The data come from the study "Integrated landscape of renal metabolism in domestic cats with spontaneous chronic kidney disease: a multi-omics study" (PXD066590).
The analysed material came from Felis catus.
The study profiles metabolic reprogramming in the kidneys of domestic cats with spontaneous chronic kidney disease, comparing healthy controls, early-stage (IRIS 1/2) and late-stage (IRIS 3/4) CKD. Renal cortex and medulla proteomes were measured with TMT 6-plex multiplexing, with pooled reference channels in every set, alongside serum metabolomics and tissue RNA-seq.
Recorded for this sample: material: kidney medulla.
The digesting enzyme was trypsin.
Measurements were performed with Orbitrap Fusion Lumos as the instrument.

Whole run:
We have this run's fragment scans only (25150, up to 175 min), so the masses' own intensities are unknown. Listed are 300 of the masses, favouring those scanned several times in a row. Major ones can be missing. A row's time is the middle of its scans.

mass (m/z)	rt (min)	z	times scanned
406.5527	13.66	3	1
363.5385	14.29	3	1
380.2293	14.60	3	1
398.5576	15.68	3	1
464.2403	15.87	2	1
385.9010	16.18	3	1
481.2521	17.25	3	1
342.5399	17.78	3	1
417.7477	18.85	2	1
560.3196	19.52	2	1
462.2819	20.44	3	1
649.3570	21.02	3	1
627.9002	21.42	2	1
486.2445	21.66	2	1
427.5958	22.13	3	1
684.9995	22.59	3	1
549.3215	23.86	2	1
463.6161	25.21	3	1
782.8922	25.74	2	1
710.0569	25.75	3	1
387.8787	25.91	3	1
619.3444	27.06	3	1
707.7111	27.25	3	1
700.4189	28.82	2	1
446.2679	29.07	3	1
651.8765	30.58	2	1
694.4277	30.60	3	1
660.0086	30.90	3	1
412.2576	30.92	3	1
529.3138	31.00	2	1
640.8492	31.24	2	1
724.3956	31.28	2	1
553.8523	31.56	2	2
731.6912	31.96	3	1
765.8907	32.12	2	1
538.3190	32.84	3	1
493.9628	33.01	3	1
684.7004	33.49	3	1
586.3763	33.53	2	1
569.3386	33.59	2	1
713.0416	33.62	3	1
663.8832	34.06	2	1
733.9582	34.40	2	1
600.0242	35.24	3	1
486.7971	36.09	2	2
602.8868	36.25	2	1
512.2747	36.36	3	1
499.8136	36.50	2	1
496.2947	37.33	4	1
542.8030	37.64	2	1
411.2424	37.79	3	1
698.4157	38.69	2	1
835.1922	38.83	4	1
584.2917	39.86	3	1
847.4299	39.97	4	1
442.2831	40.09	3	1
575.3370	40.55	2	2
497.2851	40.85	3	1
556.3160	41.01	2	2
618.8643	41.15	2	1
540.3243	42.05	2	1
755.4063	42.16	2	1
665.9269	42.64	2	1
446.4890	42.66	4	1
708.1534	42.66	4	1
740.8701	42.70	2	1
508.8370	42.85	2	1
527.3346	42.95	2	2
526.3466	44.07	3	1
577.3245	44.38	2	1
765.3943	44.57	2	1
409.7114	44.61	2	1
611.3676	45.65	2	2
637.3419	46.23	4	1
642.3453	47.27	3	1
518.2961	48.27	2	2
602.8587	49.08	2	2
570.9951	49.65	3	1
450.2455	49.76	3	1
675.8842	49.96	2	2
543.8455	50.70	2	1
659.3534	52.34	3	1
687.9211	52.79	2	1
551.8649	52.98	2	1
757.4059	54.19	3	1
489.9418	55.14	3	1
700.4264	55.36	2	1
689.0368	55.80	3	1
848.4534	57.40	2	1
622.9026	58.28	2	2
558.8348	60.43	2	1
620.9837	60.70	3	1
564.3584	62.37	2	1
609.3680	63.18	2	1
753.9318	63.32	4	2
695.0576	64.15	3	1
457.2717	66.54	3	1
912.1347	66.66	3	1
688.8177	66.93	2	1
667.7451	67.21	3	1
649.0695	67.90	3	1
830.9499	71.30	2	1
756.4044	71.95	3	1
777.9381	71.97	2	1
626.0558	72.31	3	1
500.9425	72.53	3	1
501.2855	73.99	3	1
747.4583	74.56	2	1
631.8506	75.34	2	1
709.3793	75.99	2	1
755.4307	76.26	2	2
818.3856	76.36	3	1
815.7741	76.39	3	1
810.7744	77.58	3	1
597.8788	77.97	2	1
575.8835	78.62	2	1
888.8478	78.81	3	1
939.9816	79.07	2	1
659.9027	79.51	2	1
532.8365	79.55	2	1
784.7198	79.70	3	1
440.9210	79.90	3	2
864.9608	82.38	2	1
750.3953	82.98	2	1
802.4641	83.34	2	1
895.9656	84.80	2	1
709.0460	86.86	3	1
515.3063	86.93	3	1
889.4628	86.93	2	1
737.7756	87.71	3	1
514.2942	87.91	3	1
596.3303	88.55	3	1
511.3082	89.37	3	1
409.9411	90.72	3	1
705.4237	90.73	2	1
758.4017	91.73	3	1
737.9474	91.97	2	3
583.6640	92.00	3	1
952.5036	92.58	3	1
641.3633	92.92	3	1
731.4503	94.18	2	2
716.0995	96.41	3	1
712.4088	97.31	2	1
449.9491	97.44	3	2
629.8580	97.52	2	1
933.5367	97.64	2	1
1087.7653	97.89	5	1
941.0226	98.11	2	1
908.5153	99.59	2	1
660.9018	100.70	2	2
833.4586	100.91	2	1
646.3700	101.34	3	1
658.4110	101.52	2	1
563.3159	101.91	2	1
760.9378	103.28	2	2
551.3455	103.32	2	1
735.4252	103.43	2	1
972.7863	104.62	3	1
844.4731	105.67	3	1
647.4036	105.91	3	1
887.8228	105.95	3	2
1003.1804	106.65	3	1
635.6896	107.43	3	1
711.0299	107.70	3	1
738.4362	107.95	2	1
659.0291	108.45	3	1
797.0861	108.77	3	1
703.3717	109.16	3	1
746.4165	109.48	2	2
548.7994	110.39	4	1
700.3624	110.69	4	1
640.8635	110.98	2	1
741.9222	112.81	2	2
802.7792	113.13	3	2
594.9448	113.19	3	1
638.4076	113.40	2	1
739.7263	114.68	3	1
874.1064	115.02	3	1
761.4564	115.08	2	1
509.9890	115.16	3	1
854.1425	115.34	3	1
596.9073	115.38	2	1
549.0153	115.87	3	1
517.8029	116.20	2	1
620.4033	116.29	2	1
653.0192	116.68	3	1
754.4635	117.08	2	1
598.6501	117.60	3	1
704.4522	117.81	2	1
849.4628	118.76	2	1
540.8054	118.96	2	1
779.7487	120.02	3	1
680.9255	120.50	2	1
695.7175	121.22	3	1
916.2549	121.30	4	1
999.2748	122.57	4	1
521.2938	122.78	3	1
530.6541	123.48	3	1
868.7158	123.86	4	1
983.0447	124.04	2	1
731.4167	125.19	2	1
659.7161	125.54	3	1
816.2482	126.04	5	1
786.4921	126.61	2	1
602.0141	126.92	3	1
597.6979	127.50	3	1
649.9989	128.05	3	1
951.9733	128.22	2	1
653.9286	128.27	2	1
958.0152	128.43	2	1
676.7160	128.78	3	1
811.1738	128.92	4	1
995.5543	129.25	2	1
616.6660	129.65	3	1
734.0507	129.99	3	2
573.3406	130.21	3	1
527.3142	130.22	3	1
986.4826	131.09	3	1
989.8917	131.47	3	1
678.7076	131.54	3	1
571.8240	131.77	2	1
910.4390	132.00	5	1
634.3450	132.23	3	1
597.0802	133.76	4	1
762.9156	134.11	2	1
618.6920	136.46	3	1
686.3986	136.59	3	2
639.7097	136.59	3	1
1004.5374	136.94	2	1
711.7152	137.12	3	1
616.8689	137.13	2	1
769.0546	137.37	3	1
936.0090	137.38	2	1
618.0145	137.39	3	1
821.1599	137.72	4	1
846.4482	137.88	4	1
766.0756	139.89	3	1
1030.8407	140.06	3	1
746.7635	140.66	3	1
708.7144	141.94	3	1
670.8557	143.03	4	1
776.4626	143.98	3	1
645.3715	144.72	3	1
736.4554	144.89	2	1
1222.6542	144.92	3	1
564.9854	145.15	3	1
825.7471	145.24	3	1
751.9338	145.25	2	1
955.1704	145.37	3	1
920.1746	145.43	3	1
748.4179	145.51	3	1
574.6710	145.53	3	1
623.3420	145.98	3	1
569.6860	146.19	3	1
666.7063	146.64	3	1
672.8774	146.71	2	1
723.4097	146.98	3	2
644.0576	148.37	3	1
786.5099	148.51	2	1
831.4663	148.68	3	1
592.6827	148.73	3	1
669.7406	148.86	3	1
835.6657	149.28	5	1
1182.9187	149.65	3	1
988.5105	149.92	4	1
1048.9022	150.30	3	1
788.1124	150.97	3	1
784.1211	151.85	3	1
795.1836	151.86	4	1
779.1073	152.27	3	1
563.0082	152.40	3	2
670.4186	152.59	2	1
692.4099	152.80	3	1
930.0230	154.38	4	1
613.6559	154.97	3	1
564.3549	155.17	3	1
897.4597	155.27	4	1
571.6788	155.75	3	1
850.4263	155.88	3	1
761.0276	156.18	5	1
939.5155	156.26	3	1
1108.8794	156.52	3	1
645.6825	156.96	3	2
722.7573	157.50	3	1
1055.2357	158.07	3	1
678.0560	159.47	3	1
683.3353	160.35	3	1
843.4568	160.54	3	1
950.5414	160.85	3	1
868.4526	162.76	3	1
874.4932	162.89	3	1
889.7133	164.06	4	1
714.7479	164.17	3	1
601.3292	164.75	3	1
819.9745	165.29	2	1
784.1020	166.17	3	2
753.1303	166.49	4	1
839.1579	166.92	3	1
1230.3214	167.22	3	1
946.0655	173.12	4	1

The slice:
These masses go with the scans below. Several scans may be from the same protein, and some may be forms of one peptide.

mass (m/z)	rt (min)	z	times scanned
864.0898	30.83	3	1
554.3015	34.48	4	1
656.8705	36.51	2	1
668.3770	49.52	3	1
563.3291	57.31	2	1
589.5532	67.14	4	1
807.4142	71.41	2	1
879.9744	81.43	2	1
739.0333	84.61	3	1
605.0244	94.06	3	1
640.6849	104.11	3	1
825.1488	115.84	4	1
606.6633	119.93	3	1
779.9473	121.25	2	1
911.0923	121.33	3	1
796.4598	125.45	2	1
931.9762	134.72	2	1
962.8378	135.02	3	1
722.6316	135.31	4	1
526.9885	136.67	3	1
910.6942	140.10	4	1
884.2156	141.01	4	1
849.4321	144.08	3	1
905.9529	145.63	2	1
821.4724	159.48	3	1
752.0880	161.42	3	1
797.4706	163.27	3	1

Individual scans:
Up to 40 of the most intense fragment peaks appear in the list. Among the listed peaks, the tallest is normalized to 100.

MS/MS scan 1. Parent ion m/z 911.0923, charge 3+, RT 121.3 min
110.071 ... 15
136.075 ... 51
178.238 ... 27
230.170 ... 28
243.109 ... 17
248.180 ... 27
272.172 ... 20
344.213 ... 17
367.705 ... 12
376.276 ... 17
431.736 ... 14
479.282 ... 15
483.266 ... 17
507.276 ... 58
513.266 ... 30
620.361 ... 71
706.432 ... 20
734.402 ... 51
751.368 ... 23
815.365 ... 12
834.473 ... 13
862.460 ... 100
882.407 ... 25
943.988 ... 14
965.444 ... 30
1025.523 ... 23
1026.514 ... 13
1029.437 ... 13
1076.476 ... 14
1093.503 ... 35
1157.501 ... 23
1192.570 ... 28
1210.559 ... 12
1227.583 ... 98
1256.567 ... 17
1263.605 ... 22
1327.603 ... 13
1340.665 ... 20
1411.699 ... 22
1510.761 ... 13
Assigned peaks:
862.460 b5
1227.583 b8
620.361 b3
507.276 b2
136.075 Y immonium
734.402 b4
230.170 intact tag
751.368 y6-CH4SO
1157.501 y9-CH4SO
1025.523 b6
1411.699 b10
1340.665 b9
272.172 y2
344.213 b1
1256.567 y10-CH4SO
483.266 y4-CH4SO
243.109 internal NQ
479.282 a2
110.071 H immonium
1029.437 y8-CH4SO
1327.603 y11-CH4SO
1510.761 b11
815.365 y6
1210.559 b8-NH3
Call: (tmt)-NYINQYSDIAVQMM(ox)MHM(ox)QPR
Reliability: 35%
Lower-ranked matches: (tmt)-NYINQYSDIAVQM(ox)MMHM(ox)QPR 35%; (tmt)-NYINQYSDIAVQM(ox)MM(ox)HMQPR 10%; (tmt)-NYINQYSDIAVQMM(ox)M(ox)HMQPR 10%
Source protein: Prosaposin (PSAP, A0ABI7YHN0)

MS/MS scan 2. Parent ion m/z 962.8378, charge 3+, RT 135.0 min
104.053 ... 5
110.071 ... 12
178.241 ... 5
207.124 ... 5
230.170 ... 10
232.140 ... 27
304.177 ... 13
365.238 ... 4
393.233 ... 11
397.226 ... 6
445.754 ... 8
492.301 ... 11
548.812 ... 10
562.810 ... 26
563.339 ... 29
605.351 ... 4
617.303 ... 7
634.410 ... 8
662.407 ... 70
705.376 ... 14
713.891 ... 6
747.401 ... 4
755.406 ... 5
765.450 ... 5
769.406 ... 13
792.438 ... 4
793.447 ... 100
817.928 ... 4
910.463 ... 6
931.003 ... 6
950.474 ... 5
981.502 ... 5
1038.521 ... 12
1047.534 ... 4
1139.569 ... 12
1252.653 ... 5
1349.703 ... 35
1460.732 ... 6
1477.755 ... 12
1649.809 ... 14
Assigned peaks:
793.447 b5
662.407 b4
1349.703 y13
563.339 b3
232.140 y2
562.810 b8++
705.376 b11++
1649.809 y16
769.406 b12++
1038.521 y10
1477.755 y14
1139.569 y11
110.071 H immonium
492.301 b2
393.233 b1
230.170 intact tag
634.410 a4
617.303 internal PPHIGD
910.463 y8
1460.732 y14-NH3
1252.653 y12
950.474 y18++
104.053 M immonium
981.502 y9
765.450 a5
747.401 y7
817.928 b13++
365.238 a1
1047.534 y20++
Call: (tmt)-YVAVMPPHIGDQPLTGAYSVTLDGR
Reliability: 99%
Source protein: NAD(P)-binding domain-containing protein (BLVRB, A0ABI8AMX9)

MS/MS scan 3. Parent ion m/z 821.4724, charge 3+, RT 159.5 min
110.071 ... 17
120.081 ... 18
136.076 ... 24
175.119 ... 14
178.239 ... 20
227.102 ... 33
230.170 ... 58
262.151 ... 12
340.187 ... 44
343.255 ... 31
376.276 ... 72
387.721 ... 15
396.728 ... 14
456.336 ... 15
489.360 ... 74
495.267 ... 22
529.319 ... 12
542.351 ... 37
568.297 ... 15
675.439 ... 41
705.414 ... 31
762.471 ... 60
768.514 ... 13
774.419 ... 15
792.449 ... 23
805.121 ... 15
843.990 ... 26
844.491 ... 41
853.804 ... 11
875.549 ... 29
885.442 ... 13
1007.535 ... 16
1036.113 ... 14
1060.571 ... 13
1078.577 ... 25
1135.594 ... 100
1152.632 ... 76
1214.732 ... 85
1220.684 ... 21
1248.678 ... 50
Assigned peaks:
1135.594 b9
1214.732 y8
489.360 y2
376.276 y1
762.471 y4
230.170 intact tag
1248.678 b10
340.187 internal IPE
675.439 y3
542.351 b3
227.102 internal PE
705.414 b4
875.549 y5
1078.577 b8
136.076 Y immonium
792.449 b5
1220.684 a10
1007.535 b7
1060.571 b8-H2O
Call: (tmt)-ALQYSQSAGIPELLSWLK(tmt)
Reliability: 99%
Source protein: Aminotransferase class I/classII large domain-containing protein (AADAT, A0ABI7WUM6)

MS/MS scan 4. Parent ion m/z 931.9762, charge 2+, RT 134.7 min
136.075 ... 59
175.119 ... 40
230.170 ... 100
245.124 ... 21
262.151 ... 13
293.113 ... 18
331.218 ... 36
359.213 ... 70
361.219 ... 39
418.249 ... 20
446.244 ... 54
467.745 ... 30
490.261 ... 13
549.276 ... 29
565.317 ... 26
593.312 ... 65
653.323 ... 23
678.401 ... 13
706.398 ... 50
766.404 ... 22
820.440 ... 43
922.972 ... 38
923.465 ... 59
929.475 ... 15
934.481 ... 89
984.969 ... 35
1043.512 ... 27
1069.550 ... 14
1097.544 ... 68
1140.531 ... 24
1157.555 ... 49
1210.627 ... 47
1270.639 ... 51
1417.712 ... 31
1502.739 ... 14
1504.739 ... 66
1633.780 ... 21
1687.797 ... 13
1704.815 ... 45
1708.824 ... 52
Assigned peaks:
230.170 intact tag
934.481 b6
359.213 b1
1097.544 b7
1504.739 y12
593.312 b3
136.075 Y immonium
923.465 parent-NH3++
446.244 b2
1270.639 y10
706.398 b4
1157.555 y9
1210.627 b8
820.440 b5
175.119 y1
361.219 y3
922.972 parent-H2O++
331.218 a1
1417.712 y11
1043.512 y8
565.317 a3
1140.531 y9-NH3
653.323 y5
766.404 y6
245.124 y2-NH3
418.249 a2
293.113 internal YE
929.475 y7
1069.550 a7
1502.739 b10
262.151 y2
490.261 y4
678.401 a4
Call: (tmt)-ESFLNNYIYEVSR
Reliability: 99%
Source protein: Albumin domain-containing protein (AFM, A0ABI7XHI1)

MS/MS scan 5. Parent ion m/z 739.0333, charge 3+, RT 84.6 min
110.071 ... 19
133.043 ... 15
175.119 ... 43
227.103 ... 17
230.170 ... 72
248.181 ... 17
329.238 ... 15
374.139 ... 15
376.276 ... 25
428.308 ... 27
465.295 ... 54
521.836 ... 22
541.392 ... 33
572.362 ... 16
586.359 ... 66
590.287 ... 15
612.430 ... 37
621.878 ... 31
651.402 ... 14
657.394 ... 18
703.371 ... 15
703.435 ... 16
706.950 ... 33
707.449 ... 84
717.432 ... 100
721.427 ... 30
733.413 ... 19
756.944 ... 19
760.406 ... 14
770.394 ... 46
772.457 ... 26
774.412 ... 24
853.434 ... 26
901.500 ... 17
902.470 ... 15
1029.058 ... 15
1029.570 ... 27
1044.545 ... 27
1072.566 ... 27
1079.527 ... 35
Assigned peaks:
230.170 intact tag
770.394 y6
175.119 y1
612.430 b4
1079.527 y9-CH4SO
541.392 b3
428.308 b2
1072.566 b8
772.457 b5
853.434 y7-CH4SO
110.071 H immonium
901.500 b6
374.139 internal PEM(ox)
329.238 b1
133.043 C(cam) immonium
Call: (tmt)-VVIAC(cam)EGNPEM(ox)PVHFDR
Reliability: 99%
Source protein: Ribonuclease 4 (RNASE4, A0ABI7XWQ2)

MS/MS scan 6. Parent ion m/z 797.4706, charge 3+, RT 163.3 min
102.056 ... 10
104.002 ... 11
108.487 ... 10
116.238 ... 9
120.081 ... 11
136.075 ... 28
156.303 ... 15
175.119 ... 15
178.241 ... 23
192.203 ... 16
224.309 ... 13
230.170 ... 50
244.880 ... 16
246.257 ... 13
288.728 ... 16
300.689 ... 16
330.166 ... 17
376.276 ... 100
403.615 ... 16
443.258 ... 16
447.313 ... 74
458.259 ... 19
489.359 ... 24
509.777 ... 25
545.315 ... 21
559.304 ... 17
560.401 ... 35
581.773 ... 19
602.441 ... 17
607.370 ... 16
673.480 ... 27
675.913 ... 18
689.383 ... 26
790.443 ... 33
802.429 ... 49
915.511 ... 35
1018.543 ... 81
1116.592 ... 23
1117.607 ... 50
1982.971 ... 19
Assigned peaks:
376.276 y1
1018.543 b7
447.313 y2
230.170 intact tag
1117.607 b8
560.401 y3
790.443 b5
673.480 y4
689.383 b4
330.166 internal TLD
102.056 E immonium
Call: (tmt)-MQSLTLDVLGTSELLLAK(tmt)
Reliability: 90%
Source protein: ArfGAP with SH3 domain, ankyrin repeat and PH domain 2 (ASAP2, A0ABI7VQ32)

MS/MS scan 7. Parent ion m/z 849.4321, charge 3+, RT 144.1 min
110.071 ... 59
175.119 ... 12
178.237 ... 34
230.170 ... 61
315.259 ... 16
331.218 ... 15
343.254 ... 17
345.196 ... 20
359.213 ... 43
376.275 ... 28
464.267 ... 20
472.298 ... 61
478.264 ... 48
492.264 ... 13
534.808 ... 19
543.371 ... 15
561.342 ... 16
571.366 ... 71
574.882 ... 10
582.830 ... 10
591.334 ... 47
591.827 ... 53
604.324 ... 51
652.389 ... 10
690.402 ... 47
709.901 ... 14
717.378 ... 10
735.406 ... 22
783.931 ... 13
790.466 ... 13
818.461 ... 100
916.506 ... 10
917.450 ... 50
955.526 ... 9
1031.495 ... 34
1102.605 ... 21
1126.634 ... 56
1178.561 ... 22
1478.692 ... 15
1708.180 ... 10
Assigned peaks:
818.461 b5
230.170 intact tag
110.071 H immonium
591.827 b8++
604.324 y5
917.450 y8
478.264 b6++
690.402 b4
591.334 b3
1031.495 y9
1178.561 y10
464.267 a2
345.196 b1
534.808 b7++
1478.692 y12
492.264 b2
790.466 a5
175.119 y1
955.526 b6
Call: (tmt)-DFVVQHLNWFNPTDGVIC(cam)R
Reliability: 99%
Source protein: Sushi domain containing 2 (SUSD2, A0ABI7ZJR8)

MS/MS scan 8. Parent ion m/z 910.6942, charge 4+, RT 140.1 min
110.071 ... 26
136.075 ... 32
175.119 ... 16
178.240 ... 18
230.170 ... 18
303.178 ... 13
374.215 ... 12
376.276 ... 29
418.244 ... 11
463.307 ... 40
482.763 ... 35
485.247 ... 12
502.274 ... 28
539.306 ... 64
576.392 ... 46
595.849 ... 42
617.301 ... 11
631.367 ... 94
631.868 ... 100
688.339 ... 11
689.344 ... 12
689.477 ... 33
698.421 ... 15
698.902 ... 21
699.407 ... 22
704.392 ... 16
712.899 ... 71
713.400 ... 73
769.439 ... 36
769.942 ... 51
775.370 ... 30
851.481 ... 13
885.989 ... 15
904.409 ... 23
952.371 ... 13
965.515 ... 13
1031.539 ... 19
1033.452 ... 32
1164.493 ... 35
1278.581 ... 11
Assigned peaks:
631.868 b9++ isotope
631.367 b9++
713.400 b10++ isotope
712.899 b10++
539.306 b7++
769.942 b11++ isotope
595.849 b8++
769.439 b11++
1164.493 y10
482.763 b6++
136.075 Y immonium
1033.452 y9
775.370 y7
502.274 y4
110.071 H immonium
904.409 y8
230.170 intact tag
175.119 y1
698.421 b4
303.178 y2
374.215 y3
485.247 y4-NH3
418.244 b5++
688.339 y6
617.301 y5
Call: (tmt)-AFIHHELLAYLYSSADQSSLMEESADQAQR
Reliability: 99%
Source protein: dynamin GTPase (DNM2, A0ABI8ALA5)

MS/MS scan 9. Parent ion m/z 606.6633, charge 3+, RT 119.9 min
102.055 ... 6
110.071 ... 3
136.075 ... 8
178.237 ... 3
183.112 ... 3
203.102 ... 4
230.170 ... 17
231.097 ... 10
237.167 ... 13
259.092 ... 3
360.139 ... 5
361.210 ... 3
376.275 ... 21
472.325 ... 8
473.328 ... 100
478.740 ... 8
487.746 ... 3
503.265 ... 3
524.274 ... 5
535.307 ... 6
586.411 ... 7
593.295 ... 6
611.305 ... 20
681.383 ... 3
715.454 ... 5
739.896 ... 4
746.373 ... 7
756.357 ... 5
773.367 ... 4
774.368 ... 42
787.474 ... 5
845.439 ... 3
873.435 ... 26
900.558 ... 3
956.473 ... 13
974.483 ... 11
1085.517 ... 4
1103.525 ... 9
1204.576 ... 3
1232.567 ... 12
Assigned peaks:
473.328 y2
774.368 b4
873.435 b5
376.275 y1
611.305 b3
230.170 intact tag
237.167 y2++
956.473 b6-H2O
1232.567 b8
974.483 b6
231.097 internal TE
1103.525 b7
136.075 Y immonium
746.373 a4
586.411 y3
593.295 b3-H2O
102.055 E immonium
360.139 internal TEE
756.357 b4-H2O
524.274 b2
715.454 y4
1085.517 b7-H2O
203.102 internal TE-CO
361.210 b1
259.092 internal EE
845.439 a5
1204.576 a8
Call: (tmt)-MYSYVTEELPK(tmt)
Reliability: 99%
Source protein: S-formylglutathione hydrolase (ESD, A0ABI7ZFB1)

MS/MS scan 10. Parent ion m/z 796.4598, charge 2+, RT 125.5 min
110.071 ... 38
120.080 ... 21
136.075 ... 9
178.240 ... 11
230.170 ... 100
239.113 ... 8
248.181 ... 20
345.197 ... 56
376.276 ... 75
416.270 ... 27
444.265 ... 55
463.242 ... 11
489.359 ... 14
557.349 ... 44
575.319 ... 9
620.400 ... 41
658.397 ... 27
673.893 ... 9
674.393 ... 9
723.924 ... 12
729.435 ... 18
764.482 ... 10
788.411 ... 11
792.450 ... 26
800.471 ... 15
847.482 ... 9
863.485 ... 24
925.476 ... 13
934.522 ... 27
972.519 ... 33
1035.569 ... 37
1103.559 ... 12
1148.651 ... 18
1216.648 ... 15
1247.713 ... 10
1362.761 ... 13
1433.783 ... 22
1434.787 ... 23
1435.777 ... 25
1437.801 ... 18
Assigned peaks:
230.170 intact tag
376.276 y1
345.197 b1
444.265 b2
557.349 b3
620.400 y3
1035.569 y8
972.519 b8
416.270 a2
658.397 b4
934.522 y7
792.450 y5
863.485 y6
1148.651 y9
729.435 b5
1216.648 b10
800.471 b6
489.359 y2
1103.559 b9
1247.713 y10
Call: (tmt)-DVITAAGDMLK(tmt)
Reliability: 99%
Source protein: Prosaposin (PSAP, A0ABI7YHN0)

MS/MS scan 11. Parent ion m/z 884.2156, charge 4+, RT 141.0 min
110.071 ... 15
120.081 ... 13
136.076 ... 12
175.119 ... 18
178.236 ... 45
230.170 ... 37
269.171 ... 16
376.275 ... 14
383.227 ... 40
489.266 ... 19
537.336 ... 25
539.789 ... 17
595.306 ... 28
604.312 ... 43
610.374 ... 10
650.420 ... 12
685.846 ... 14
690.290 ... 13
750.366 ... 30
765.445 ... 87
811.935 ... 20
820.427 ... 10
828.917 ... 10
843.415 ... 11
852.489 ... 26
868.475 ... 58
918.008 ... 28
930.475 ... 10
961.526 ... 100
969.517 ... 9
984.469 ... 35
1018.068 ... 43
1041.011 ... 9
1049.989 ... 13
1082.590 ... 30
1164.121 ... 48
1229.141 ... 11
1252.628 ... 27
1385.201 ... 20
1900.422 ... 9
Assigned peaks:
961.526 y20++
765.445 b5
868.475 y18++
1164.121 y23++
1018.068 y21++
604.312 b9++
383.227 b5++
230.170 intact tag
750.366 b11++
1082.590 y22++
595.306 b9-H2O++
918.008 y19++
1252.628 y14
537.336 b3
811.935 y17++
1385.201 y27++
489.266 b7++
175.119 y1
539.789 b8++
269.171 b3++
110.071 H immonium
685.846 b10++
136.076 Y immonium
650.420 b4
610.374 y6
969.517 y11
Call: (tmt)-IGHLDPDTEYEISVLLTRPGEGGTGSPGPALR
Reliability: 99%
Source protein: protein-tyrosine-phosphatase (PTPRM, A0ABI7WEI9)

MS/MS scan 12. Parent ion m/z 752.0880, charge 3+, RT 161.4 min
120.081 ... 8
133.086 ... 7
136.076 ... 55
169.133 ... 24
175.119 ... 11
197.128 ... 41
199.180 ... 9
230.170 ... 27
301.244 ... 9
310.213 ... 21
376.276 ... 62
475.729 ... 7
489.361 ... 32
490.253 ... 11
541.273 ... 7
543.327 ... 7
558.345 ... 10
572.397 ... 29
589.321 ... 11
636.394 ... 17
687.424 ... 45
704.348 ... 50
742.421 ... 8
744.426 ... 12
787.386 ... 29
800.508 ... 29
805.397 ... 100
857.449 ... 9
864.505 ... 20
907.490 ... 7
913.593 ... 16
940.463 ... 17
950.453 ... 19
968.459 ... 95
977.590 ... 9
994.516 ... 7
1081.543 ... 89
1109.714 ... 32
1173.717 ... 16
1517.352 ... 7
Assigned peaks:
805.397 b5
968.459 b6
1081.543 b7
376.276 y1
136.076 Y immonium
704.348 b4
687.424 y4-CH4SO
197.128 internal PV
489.361 y2
1109.714 y8-CH4SO
787.386 b5-H2O
800.508 y5-CH4SO
572.397 y3-CH4SO
230.170 intact tag
169.133 internal PV-CO
310.213 internal LPV
864.505 y5
950.453 b6-H2O
940.463 a6
636.394 y3
913.593 y6-CH4SO
1173.717 y8
589.321 b3
490.253 b2
977.590 y6
Call: (tmt)-EMVDTYLPVILDM(ox)IK(tmt)
Reliability: 99%
Source protein: Prosaposin (PSAP, A0ABI7YHN0)

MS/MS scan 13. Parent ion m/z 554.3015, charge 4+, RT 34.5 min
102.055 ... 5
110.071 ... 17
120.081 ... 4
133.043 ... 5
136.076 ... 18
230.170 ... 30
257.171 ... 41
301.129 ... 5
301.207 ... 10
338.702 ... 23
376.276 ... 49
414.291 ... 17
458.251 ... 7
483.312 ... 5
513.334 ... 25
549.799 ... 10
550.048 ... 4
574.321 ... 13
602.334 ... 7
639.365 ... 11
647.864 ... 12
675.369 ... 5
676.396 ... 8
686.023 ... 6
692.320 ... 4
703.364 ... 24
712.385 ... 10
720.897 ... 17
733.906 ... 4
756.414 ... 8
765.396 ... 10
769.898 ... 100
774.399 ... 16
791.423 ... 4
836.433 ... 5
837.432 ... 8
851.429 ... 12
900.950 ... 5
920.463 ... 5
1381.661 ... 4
Assigned peaks:
769.898 b9++
376.276 y1
257.171 y2++
230.170 intact tag
513.334 y2
703.364 b4
338.702 y3++
136.076 Y immonium
414.291 b2
720.897 y7++
110.071 H immonium
774.399 b5
574.321 b3
851.429 b10++
647.864 b7++
639.365 y6++
549.799 parent-H2O++++
712.385 b8++
765.396 internal YK(tmt)ED
301.207 b1
676.396 y3
756.414 y8++
602.334 internal K(tmt)ED
301.129 internal YH
102.055 E immonium
920.463 y5
900.950 y10++
675.369 a4
133.043 C(cam) immonium
791.423 y4
550.048 parent-NH3++++
Call: (tmt)-AIC(cam)EAYK(tmt)EDYHK(tmt)
Reliability: 99%
Source protein: Annexin (ANXA6, A0ABI7Y8N5)

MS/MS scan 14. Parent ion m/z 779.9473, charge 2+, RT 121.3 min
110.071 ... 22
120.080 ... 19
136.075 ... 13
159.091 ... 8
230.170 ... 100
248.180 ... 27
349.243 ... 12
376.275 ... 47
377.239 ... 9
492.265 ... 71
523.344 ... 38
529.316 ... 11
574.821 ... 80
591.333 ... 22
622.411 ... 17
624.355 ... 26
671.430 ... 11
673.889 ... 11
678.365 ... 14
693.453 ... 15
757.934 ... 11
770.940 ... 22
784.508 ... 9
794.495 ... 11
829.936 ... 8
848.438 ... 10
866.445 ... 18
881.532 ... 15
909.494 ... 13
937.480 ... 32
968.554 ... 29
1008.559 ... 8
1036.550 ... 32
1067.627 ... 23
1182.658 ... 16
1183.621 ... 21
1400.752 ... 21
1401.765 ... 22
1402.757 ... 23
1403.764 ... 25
Assigned peaks:
230.170 intact tag
492.265 b2
376.275 y1
523.344 y2
1036.550 b8
937.480 b7
968.554 y7
1067.627 y8
770.940 parent-H2O++
591.333 b3
1183.621 b9
120.080 F immonium
866.445 b6
622.411 y3
1182.658 y9
881.532 y6
693.453 y4
678.365 b4
349.243 a1
794.495 y5
848.438 b6-H2O
377.239 b1
1008.559 a8
Call: (tmt)-FDVSSTAVFK(tmt)
Reliability: 99%
Source protein: PH domain-containing protein (NIBAN2, A0ABI7ZUD5)

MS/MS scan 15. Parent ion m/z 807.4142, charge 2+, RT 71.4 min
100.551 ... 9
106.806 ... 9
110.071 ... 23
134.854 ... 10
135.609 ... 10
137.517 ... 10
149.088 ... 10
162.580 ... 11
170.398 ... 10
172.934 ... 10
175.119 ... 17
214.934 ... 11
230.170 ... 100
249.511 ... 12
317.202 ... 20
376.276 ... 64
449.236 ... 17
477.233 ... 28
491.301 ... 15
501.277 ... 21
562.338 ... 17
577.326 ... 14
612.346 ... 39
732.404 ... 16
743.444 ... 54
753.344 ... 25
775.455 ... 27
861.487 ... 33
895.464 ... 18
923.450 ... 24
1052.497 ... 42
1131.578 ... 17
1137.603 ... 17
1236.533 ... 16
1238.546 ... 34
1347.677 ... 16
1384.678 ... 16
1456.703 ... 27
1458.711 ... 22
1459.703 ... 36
Assigned peaks:
230.170 intact tag
376.276 y1
1052.497 b7
1238.546 b9
861.487 y6
477.233 b2
753.344 b4
923.450 b6
317.202 b1
1137.603 y8
449.236 a2
562.338 y3
491.301 y2
Call: (tmt)-SC(cam)FEGLEADK(tmt)
Reliability: 99%
Source protein: Albumin domain-containing protein (AFM, A0ABI7XHI1)

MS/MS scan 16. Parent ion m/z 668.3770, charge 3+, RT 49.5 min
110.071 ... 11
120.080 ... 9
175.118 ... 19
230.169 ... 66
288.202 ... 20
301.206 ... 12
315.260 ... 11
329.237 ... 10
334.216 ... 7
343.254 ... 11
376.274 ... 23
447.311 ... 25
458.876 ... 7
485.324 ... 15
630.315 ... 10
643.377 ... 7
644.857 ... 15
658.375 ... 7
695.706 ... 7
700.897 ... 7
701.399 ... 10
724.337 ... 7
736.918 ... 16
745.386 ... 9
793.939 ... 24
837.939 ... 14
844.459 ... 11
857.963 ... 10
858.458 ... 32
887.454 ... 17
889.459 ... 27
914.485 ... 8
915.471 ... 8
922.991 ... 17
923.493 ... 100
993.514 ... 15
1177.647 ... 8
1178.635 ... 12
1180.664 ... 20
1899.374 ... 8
Assigned peaks:
230.169 intact tag
858.458 b11++
793.939 b10++
288.202 y2
175.118 y1
736.918 b9++
644.857 b7++
837.939 y12++
701.399 b8++
329.237 b1
658.375 y9++
Call: (tmt)-VTEENK(tmt)ELANELR
Reliability: 99%
Source protein: Thrombospondin 1 (THBS1, A0ABI7YQD1)

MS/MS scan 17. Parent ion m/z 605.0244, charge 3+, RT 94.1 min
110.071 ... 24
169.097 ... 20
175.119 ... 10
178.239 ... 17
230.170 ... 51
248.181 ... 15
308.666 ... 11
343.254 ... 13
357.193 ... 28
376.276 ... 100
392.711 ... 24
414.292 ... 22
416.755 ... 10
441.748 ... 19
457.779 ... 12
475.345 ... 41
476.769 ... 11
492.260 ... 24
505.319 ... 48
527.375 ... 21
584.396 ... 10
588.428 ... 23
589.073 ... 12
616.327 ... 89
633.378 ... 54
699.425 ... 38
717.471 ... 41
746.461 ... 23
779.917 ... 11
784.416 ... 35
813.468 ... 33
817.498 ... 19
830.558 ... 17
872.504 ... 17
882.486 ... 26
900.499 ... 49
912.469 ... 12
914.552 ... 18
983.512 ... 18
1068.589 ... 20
Assigned peaks:
376.276 y1
616.327 b4
230.170 intact tag
717.471 y4
475.345 y2
784.416 b6
588.428 y3
983.512 b8
830.558 y5
912.469 b7
Call: (tmt)-ASNNPAQAIEIVK(tmt)
Reliability: 99%
Source protein: Small ribosomal subunit protein mS39 (PTCD3, A0ABI7VZY3)
Probable co-eluting peptide: (tmt)-LALGDNSPALQEK(tmt) [z=3] - b2 414.292, y2 505.319, b3 527.375, b4 584.396, y3 633.378, b5 699.425, y4 746.461, b6 813.468, y5 817.498, b7 900.499, y6 914.552, b9 1068.589

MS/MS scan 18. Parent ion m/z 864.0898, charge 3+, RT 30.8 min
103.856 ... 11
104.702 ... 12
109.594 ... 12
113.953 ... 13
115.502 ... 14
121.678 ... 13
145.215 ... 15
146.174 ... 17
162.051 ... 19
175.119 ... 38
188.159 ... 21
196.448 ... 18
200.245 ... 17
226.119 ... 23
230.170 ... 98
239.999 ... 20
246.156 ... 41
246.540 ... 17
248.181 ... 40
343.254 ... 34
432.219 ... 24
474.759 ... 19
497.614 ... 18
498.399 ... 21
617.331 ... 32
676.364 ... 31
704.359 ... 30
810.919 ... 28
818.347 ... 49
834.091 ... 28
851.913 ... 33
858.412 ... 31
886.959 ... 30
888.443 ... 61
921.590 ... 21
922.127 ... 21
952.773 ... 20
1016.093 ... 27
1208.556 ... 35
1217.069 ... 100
Assigned peaks:
230.170 intact tag
888.443 b6
818.347 y7
246.156 y2
175.119 y1
343.254 b1
851.913 y13++
617.331 b3
676.364 a4
858.412 parent-NH3+++
704.359 b4
886.959 b12++
432.219 y4
Call: (tmt)-LC(cam)NSPSPQMNGK(tmt)PC(cam)EGEAR
Reliability: 90%
Source protein: Thrombospondin 1 (THBS1, A0ABI7YQD1)

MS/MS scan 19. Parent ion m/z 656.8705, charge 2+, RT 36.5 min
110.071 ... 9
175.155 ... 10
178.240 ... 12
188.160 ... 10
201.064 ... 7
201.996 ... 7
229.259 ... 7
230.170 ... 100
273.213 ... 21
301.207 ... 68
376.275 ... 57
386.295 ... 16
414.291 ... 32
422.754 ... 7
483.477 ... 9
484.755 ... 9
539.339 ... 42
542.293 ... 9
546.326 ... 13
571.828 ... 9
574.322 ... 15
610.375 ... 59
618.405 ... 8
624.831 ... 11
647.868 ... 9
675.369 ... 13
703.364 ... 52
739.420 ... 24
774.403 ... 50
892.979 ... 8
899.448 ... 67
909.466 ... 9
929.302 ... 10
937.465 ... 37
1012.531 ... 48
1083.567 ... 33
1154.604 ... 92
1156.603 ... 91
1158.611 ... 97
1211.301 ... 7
Against scan 13, the neutral mass is about 901.45 Da lighter. The peaks in common include scan 13's b1, b2, b3, b4, b5 and y1.
Assigned peaks:
230.170 intact tag
301.207 b1
899.448 y5
610.375 y3
376.275 y1
703.364 b4
774.403 b5
1012.531 y6
539.339 y2
937.465 b6
414.291 b2
739.420 y4
273.213 a1
386.295 a2
574.322 b3
675.369 a4
546.326 a3
647.868 parent-H2O++
909.466 a6
Call: (tmt)-AIC(cam)EAYK(tmt)
Reliability: 99%
Source protein: Annexin (ANXA6, A0ABI7Y8N5)

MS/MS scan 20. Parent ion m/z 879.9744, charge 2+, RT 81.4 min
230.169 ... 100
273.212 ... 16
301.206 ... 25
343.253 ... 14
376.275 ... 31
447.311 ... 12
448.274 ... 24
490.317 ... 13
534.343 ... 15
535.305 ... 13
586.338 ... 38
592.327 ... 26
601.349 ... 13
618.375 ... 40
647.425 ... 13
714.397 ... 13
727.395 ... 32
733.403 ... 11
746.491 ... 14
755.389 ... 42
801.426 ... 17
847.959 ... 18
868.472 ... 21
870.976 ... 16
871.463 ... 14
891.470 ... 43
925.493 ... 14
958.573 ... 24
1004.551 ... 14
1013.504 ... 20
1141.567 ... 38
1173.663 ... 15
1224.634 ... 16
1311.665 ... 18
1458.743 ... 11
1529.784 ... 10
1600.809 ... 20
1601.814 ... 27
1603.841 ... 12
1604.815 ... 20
Assigned peaks:
230.169 intact tag
891.470 y6
755.389 b5
618.375 y3
1141.567 b9
727.395 a5
376.275 y1
592.327 b4
301.206 b1
448.274 b2
868.472 b6
1311.665 y10
273.212 a1
1224.634 y9
1004.551 y7
871.463 parent-NH3++
925.493 b7
601.349 y3-NH3
535.305 b3
490.317 y2
1458.743 y11
733.403 y4
Call: (tmt)-AFSGYLGTDQNK(tmt)
Reliability: 99%
Source protein: S-formylglutathione hydrolase (ESD, A0ABI7ZFB1)

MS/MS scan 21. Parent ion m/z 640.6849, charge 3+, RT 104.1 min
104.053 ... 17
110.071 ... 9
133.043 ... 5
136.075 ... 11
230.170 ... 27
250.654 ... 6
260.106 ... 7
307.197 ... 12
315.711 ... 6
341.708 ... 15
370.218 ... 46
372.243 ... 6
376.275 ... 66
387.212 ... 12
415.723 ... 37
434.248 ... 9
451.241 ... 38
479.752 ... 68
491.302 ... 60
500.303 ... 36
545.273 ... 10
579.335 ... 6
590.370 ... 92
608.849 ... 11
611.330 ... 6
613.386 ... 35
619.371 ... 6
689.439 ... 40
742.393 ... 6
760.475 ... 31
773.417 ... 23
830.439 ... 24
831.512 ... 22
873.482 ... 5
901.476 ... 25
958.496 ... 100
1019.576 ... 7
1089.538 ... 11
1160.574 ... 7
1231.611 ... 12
Assigned peaks:
958.496 b8
590.370 y3
376.275 y1
491.302 y2
689.439 y4
500.303 b3
613.386 b4
760.475 y5
230.170 intact tag
901.476 b7
830.439 b6
773.417 b5
831.512 y6
104.053 M immonium
1231.611 b11
1089.538 b9
1160.574 b10
260.106 internal AGM
1019.576 y8
372.243 b2
133.043 C(cam) immonium
873.482 a7
Call: (tmt)-AAQLC(cam)GAGMAAVVDK(tmt)
Reliability: 99%
Source protein: hexokinase (HK1, A0ABI7Y7U3)

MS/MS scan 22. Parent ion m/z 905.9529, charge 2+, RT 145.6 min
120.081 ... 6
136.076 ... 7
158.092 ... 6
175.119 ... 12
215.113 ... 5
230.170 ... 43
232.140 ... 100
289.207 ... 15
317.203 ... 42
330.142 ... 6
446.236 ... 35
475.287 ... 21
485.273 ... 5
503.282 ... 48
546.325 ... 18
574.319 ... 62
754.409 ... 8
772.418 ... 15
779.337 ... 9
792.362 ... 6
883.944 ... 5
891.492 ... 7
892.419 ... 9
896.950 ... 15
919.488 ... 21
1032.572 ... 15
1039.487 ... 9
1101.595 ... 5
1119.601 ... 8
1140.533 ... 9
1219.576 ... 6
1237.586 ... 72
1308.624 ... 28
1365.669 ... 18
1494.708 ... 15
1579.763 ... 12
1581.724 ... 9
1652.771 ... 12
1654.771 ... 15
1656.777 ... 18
Assigned peaks:
232.140 y2
1237.586 y11
574.319 b3
503.282 b2
230.170 intact tag
317.203 b1
446.236 y4
1308.624 y12
919.488 b6
475.287 a2
546.325 a3
1365.669 b10
289.207 a1
772.418 b5
896.950 parent-H2O++
1032.572 b7
1494.708 y13
175.119 y1
1579.763 b12
892.419 y8
779.337 y7
1039.487 y9
1140.533 y10
1119.601 b8
754.409 b5-H2O
891.492 a6
1219.576 y11-H2O
158.092 y1-NH3
330.142 y3-NH3
120.081 F immonium
485.273 b2-H2O
1101.595 b8-H2O
215.113 y2-NH3
Call: (tmt)-SWAPTFLSMDVDGR
Reliability: 99%
Source protein: Aminotransferase class I/classII large domain-containing protein (AADAT, A0ABI7WUM6)

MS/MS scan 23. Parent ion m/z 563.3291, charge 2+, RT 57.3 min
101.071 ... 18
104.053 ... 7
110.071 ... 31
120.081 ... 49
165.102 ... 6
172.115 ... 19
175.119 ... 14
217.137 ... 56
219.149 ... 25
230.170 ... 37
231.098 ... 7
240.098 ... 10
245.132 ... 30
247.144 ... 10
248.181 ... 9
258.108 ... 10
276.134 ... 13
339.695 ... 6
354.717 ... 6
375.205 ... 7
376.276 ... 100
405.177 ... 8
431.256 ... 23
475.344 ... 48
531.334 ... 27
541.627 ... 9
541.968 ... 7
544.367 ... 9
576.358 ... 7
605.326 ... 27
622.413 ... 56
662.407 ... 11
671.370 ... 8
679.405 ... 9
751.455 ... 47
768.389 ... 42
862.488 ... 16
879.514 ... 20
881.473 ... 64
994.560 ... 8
Assigned peaks:
376.276 y1
622.413 y3
120.081 F immonium
475.344 y2
751.455 y4
230.170 intact tag
219.149 a2
431.256 y5-H2O++
879.514 y5
101.071 Q immonium
862.488 y5-NH3
276.134 internal FQ
258.108 internal QE
247.144 b2
240.098 internal QE-H2O
405.177 internal FQE
375.205 b3
Call: VFQEFVK(tmt)
Reliability: 99%
Source protein: Annexin (ANXA6, A0ABI7Y8N5)

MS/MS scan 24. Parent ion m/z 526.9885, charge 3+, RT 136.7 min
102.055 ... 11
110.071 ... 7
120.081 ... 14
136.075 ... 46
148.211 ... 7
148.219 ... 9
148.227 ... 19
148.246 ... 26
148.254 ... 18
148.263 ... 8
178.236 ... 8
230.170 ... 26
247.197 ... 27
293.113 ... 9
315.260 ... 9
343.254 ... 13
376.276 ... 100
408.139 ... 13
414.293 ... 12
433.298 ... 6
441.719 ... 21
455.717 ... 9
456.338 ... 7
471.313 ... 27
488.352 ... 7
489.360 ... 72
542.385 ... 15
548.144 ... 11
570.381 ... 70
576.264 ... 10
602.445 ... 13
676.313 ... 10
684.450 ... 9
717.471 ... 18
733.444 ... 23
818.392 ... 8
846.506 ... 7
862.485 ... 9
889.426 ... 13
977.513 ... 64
Assigned peaks:
376.276 y1
489.360 y2
570.381 b4
977.513 b7
136.075 Y immonium
471.313 b3
230.170 intact tag
733.444 b5
717.471 y4
542.385 a4
602.445 y3
343.254 b1
408.139 internal YED
414.293 b2
102.055 E immonium
293.113 internal YE
315.260 a1
862.485 b6
846.506 y5
Call: (tmt)-IAGVYEDLLK(tmt)
Reliability: 99%
Source protein: Albumin domain-containing protein (AFM, A0ABI7XHI1)

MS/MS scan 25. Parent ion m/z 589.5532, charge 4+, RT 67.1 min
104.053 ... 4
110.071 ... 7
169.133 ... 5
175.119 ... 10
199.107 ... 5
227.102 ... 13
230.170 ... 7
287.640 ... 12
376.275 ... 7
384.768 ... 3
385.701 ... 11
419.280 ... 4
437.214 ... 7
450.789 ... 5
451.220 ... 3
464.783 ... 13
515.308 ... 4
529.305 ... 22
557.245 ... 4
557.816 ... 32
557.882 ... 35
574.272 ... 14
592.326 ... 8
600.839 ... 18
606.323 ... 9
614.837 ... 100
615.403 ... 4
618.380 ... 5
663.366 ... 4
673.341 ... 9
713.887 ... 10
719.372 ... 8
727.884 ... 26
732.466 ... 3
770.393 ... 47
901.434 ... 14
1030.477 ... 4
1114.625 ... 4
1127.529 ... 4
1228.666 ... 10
Assigned peaks:
614.837 b9++
770.393 y6
557.816 b8++
727.884 b11++
529.305 b7++
574.272 y4
901.434 y7
227.102 internal PE
464.783 b6++
287.640 y4++
385.701 y6++
175.119 y1
1228.666 b9
606.323 b9-NH3++
673.341 y5
719.372 b11-NH3++
110.071 H immonium
437.214 y3
230.170 intact tag
199.107 internal PE-CO
1114.625 b8
104.053 M immonium
1030.477 y8
663.366 b10++
557.245 y4-NH3
1127.529 y9
451.220 y7++
384.768 b5++
Call: (tmt)-RVVIAC(cam)EGNPEMPVHFDR
Reliability: 99%
Source protein: Ribonuclease 4 (RNASE4, A0ABI7XWQ2)

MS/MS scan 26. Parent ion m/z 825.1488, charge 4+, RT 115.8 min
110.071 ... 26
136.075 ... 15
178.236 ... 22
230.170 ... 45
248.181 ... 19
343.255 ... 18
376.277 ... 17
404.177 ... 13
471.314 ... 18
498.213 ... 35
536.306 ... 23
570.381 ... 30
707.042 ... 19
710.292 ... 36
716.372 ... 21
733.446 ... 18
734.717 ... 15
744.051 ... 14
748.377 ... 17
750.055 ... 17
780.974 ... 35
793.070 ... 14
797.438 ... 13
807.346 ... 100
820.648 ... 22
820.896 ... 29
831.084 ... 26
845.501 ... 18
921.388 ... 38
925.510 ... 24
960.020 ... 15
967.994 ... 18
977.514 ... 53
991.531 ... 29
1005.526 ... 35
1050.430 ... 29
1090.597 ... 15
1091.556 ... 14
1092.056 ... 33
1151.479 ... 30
Relative to scan 24, this peptide measures about 1718.62 Da heavier. Recurring here: that scan's b1, b3, b4, b5 and b7.
Assigned peaks:
807.346 y6
977.514 b7
230.170 intact tag
921.388 y7
710.292 y5
498.213 y3
780.974 b10++
1005.526 b13++
570.381 b4
1151.479 y9
1050.430 y8
820.896 parent-NH3++++
831.084 b17+++
110.071 H immonium
925.510 b12++
820.648 parent-H2O++++
716.372 b14+++
845.501 b11++
733.446 b5
343.255 b1
471.314 b3
750.055 b15+++
1090.597 b8
136.075 Y immonium
793.070 b16+++
404.177 y6++
Call: (tmt)-IAGVYEDLLK(tmt)EC(cam)C(cam)HTENPPDC(cam)YR
Reliability: 99%
Source protein: Albumin domain-containing protein (AFM, A0ABI7XHI1)

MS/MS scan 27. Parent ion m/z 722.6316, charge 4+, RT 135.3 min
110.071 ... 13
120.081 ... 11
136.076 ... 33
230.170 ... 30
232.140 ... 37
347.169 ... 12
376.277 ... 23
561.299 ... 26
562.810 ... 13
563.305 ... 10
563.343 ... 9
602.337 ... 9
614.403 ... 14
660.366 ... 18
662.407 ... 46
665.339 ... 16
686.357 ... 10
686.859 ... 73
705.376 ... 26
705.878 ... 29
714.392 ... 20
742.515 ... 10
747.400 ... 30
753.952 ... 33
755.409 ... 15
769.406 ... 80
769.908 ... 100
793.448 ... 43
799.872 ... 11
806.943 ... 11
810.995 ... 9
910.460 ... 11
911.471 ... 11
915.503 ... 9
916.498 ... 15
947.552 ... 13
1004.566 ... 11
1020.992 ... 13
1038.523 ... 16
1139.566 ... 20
Assigned peaks:
769.908 b12++ isotope
769.406 b12++
662.407 b4
793.448 b5
232.140 y2
136.076 Y immonium
747.400 y7
230.170 intact tag
705.878 b11++ isotope
561.299 y5
705.376 b11++
1139.566 y11
660.366 y6
1038.523 y10
110.071 H immonium
562.810 b8++
347.169 y3
911.471 y8 isotope
910.460 y8
563.343 b3
Call: (tmt)-YVAVMPPHIGDQPLTGAYSVTLDGR at M+1
Reliability: 99%
Source protein: NAD(P)-binding domain-containing protein (BLVRB, A0ABI8AMX9)

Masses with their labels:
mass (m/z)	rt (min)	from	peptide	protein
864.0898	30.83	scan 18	(tmt)-LC(cam)NSPSPQMNGK(tmt)PC(cam)EGEAR	THBS1
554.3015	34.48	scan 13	(tmt)-AIC(cam)EAYK(tmt)EDYHK(tmt)	ANXA6
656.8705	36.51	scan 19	(tmt)-AIC(cam)EAYK(tmt)	ANXA6
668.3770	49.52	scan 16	(tmt)-VTEENK(tmt)ELANELR	THBS1
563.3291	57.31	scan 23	VFQEFVK(tmt)	ANXA6
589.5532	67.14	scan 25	(tmt)-RVVIAC(cam)EGNPEMPVHFDR	RNASE4
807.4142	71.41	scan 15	(tmt)-SC(cam)FEGLEADK(tmt)	AFM
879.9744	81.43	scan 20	(tmt)-AFSGYLGTDQNK(tmt)	ESD
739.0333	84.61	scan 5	(tmt)-VVIAC(cam)EGNPEM(ox)PVHFDR	RNASE4
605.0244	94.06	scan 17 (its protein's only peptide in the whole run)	(tmt)-ASNNPAQAIEIVK(tmt)	PTCD3 (rests on one peptide)
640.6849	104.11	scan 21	(tmt)-AAQLC(cam)GAGMAAVVDK(tmt)	HK1
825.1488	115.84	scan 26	(tmt)-IAGVYEDLLK(tmt)EC(cam)C(cam)HTENPPDC(cam)YR	AFM
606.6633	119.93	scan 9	(tmt)-MYSYVTEELPK(tmt)	ESD
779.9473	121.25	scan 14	(tmt)-FDVSSTAVFK(tmt)	NIBAN2
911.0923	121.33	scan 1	(tmt)-NYINQYSDIAVQMM(ox)MHM(ox)QPR (site uncertain)	PSAP
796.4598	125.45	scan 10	(tmt)-DVITAAGDMLK(tmt)	PSAP
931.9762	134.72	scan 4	(tmt)-ESFLNNYIYEVSR	AFM
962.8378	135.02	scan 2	(tmt)-YVAVMPPHIGDQPLTGAYSVTLDGR	BLVRB
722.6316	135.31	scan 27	(tmt)-YVAVMPPHIGDQPLTGAYSVTLDGR at M+1	BLVRB
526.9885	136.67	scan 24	(tmt)-IAGVYEDLLK(tmt)	AFM
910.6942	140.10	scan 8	(tmt)-AFIHHELLAYLYSSADQSSLMEESADQAQR	DNM2
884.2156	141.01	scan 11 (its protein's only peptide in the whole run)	(tmt)-IGHLDPDTEYEISVLLTRPGEGGTGSPGPALR	PTPRM (rests on one peptide)
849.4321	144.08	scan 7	(tmt)-DFVVQHLNWFNPTDGVIC(cam)R	SUSD2
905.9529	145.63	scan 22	(tmt)-SWAPTFLSMDVDGR	AADAT
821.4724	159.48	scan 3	(tmt)-ALQYSQSAGIPELLSWLK(tmt)	AADAT
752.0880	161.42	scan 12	(tmt)-EMVDTYLPVILDM(ox)IK(tmt)	PSAP
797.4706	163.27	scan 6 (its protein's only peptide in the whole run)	(tmt)-MQSLTLDVLGTSELLLAK(tmt)	ASAP2 (rests on one peptide)

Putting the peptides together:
- Scans 1, 10 and 12: 3 peptides of Prosaposin (PSAP, A0ABI7YHN0). These scans cover residues 115-125, 155-169 and 290-309 of its 571 residues.
- Scans 3 and 22: 2 peptides of Aminotransferase class I/classII large domain-containing protein (AADAT, A0ABI7WUM6). These scans cover residues 71-88 and 241-254 of its 425 residues.
- Scans 4, 15, 24 and 26: 4 peptides of Albumin domain-containing protein (AFM, A0ABI7XHI1). These scans cover residues 156-168, 373-395 and 508-517 of its 601 residues.
- Scans 5 and 25: 2 peptides of Ribonuclease 4 (RNASE4, A0ABI7XWQ2). These scans cover residues 128-145 of its 145 residues.
- Scans 9 and 20: 2 peptides of S-formylglutathione hydrolase (ESD, A0ABI7ZFB1). These scans cover residues 120-130 and 187-198 of its 282 residues.
- Scans 13, 19 and 23: 3 peptides of Annexin (ANXA6, A0ABI7Y8N5). These scans cover residues 539-550 and 623-629 of its 734 residues.
- Scans 16 and 18: 2 peptides of Thrombospondin 1 (THBS1, A0ABI7YQD1). These scans cover residues 301-313 and 461-479 of its 1170 residues.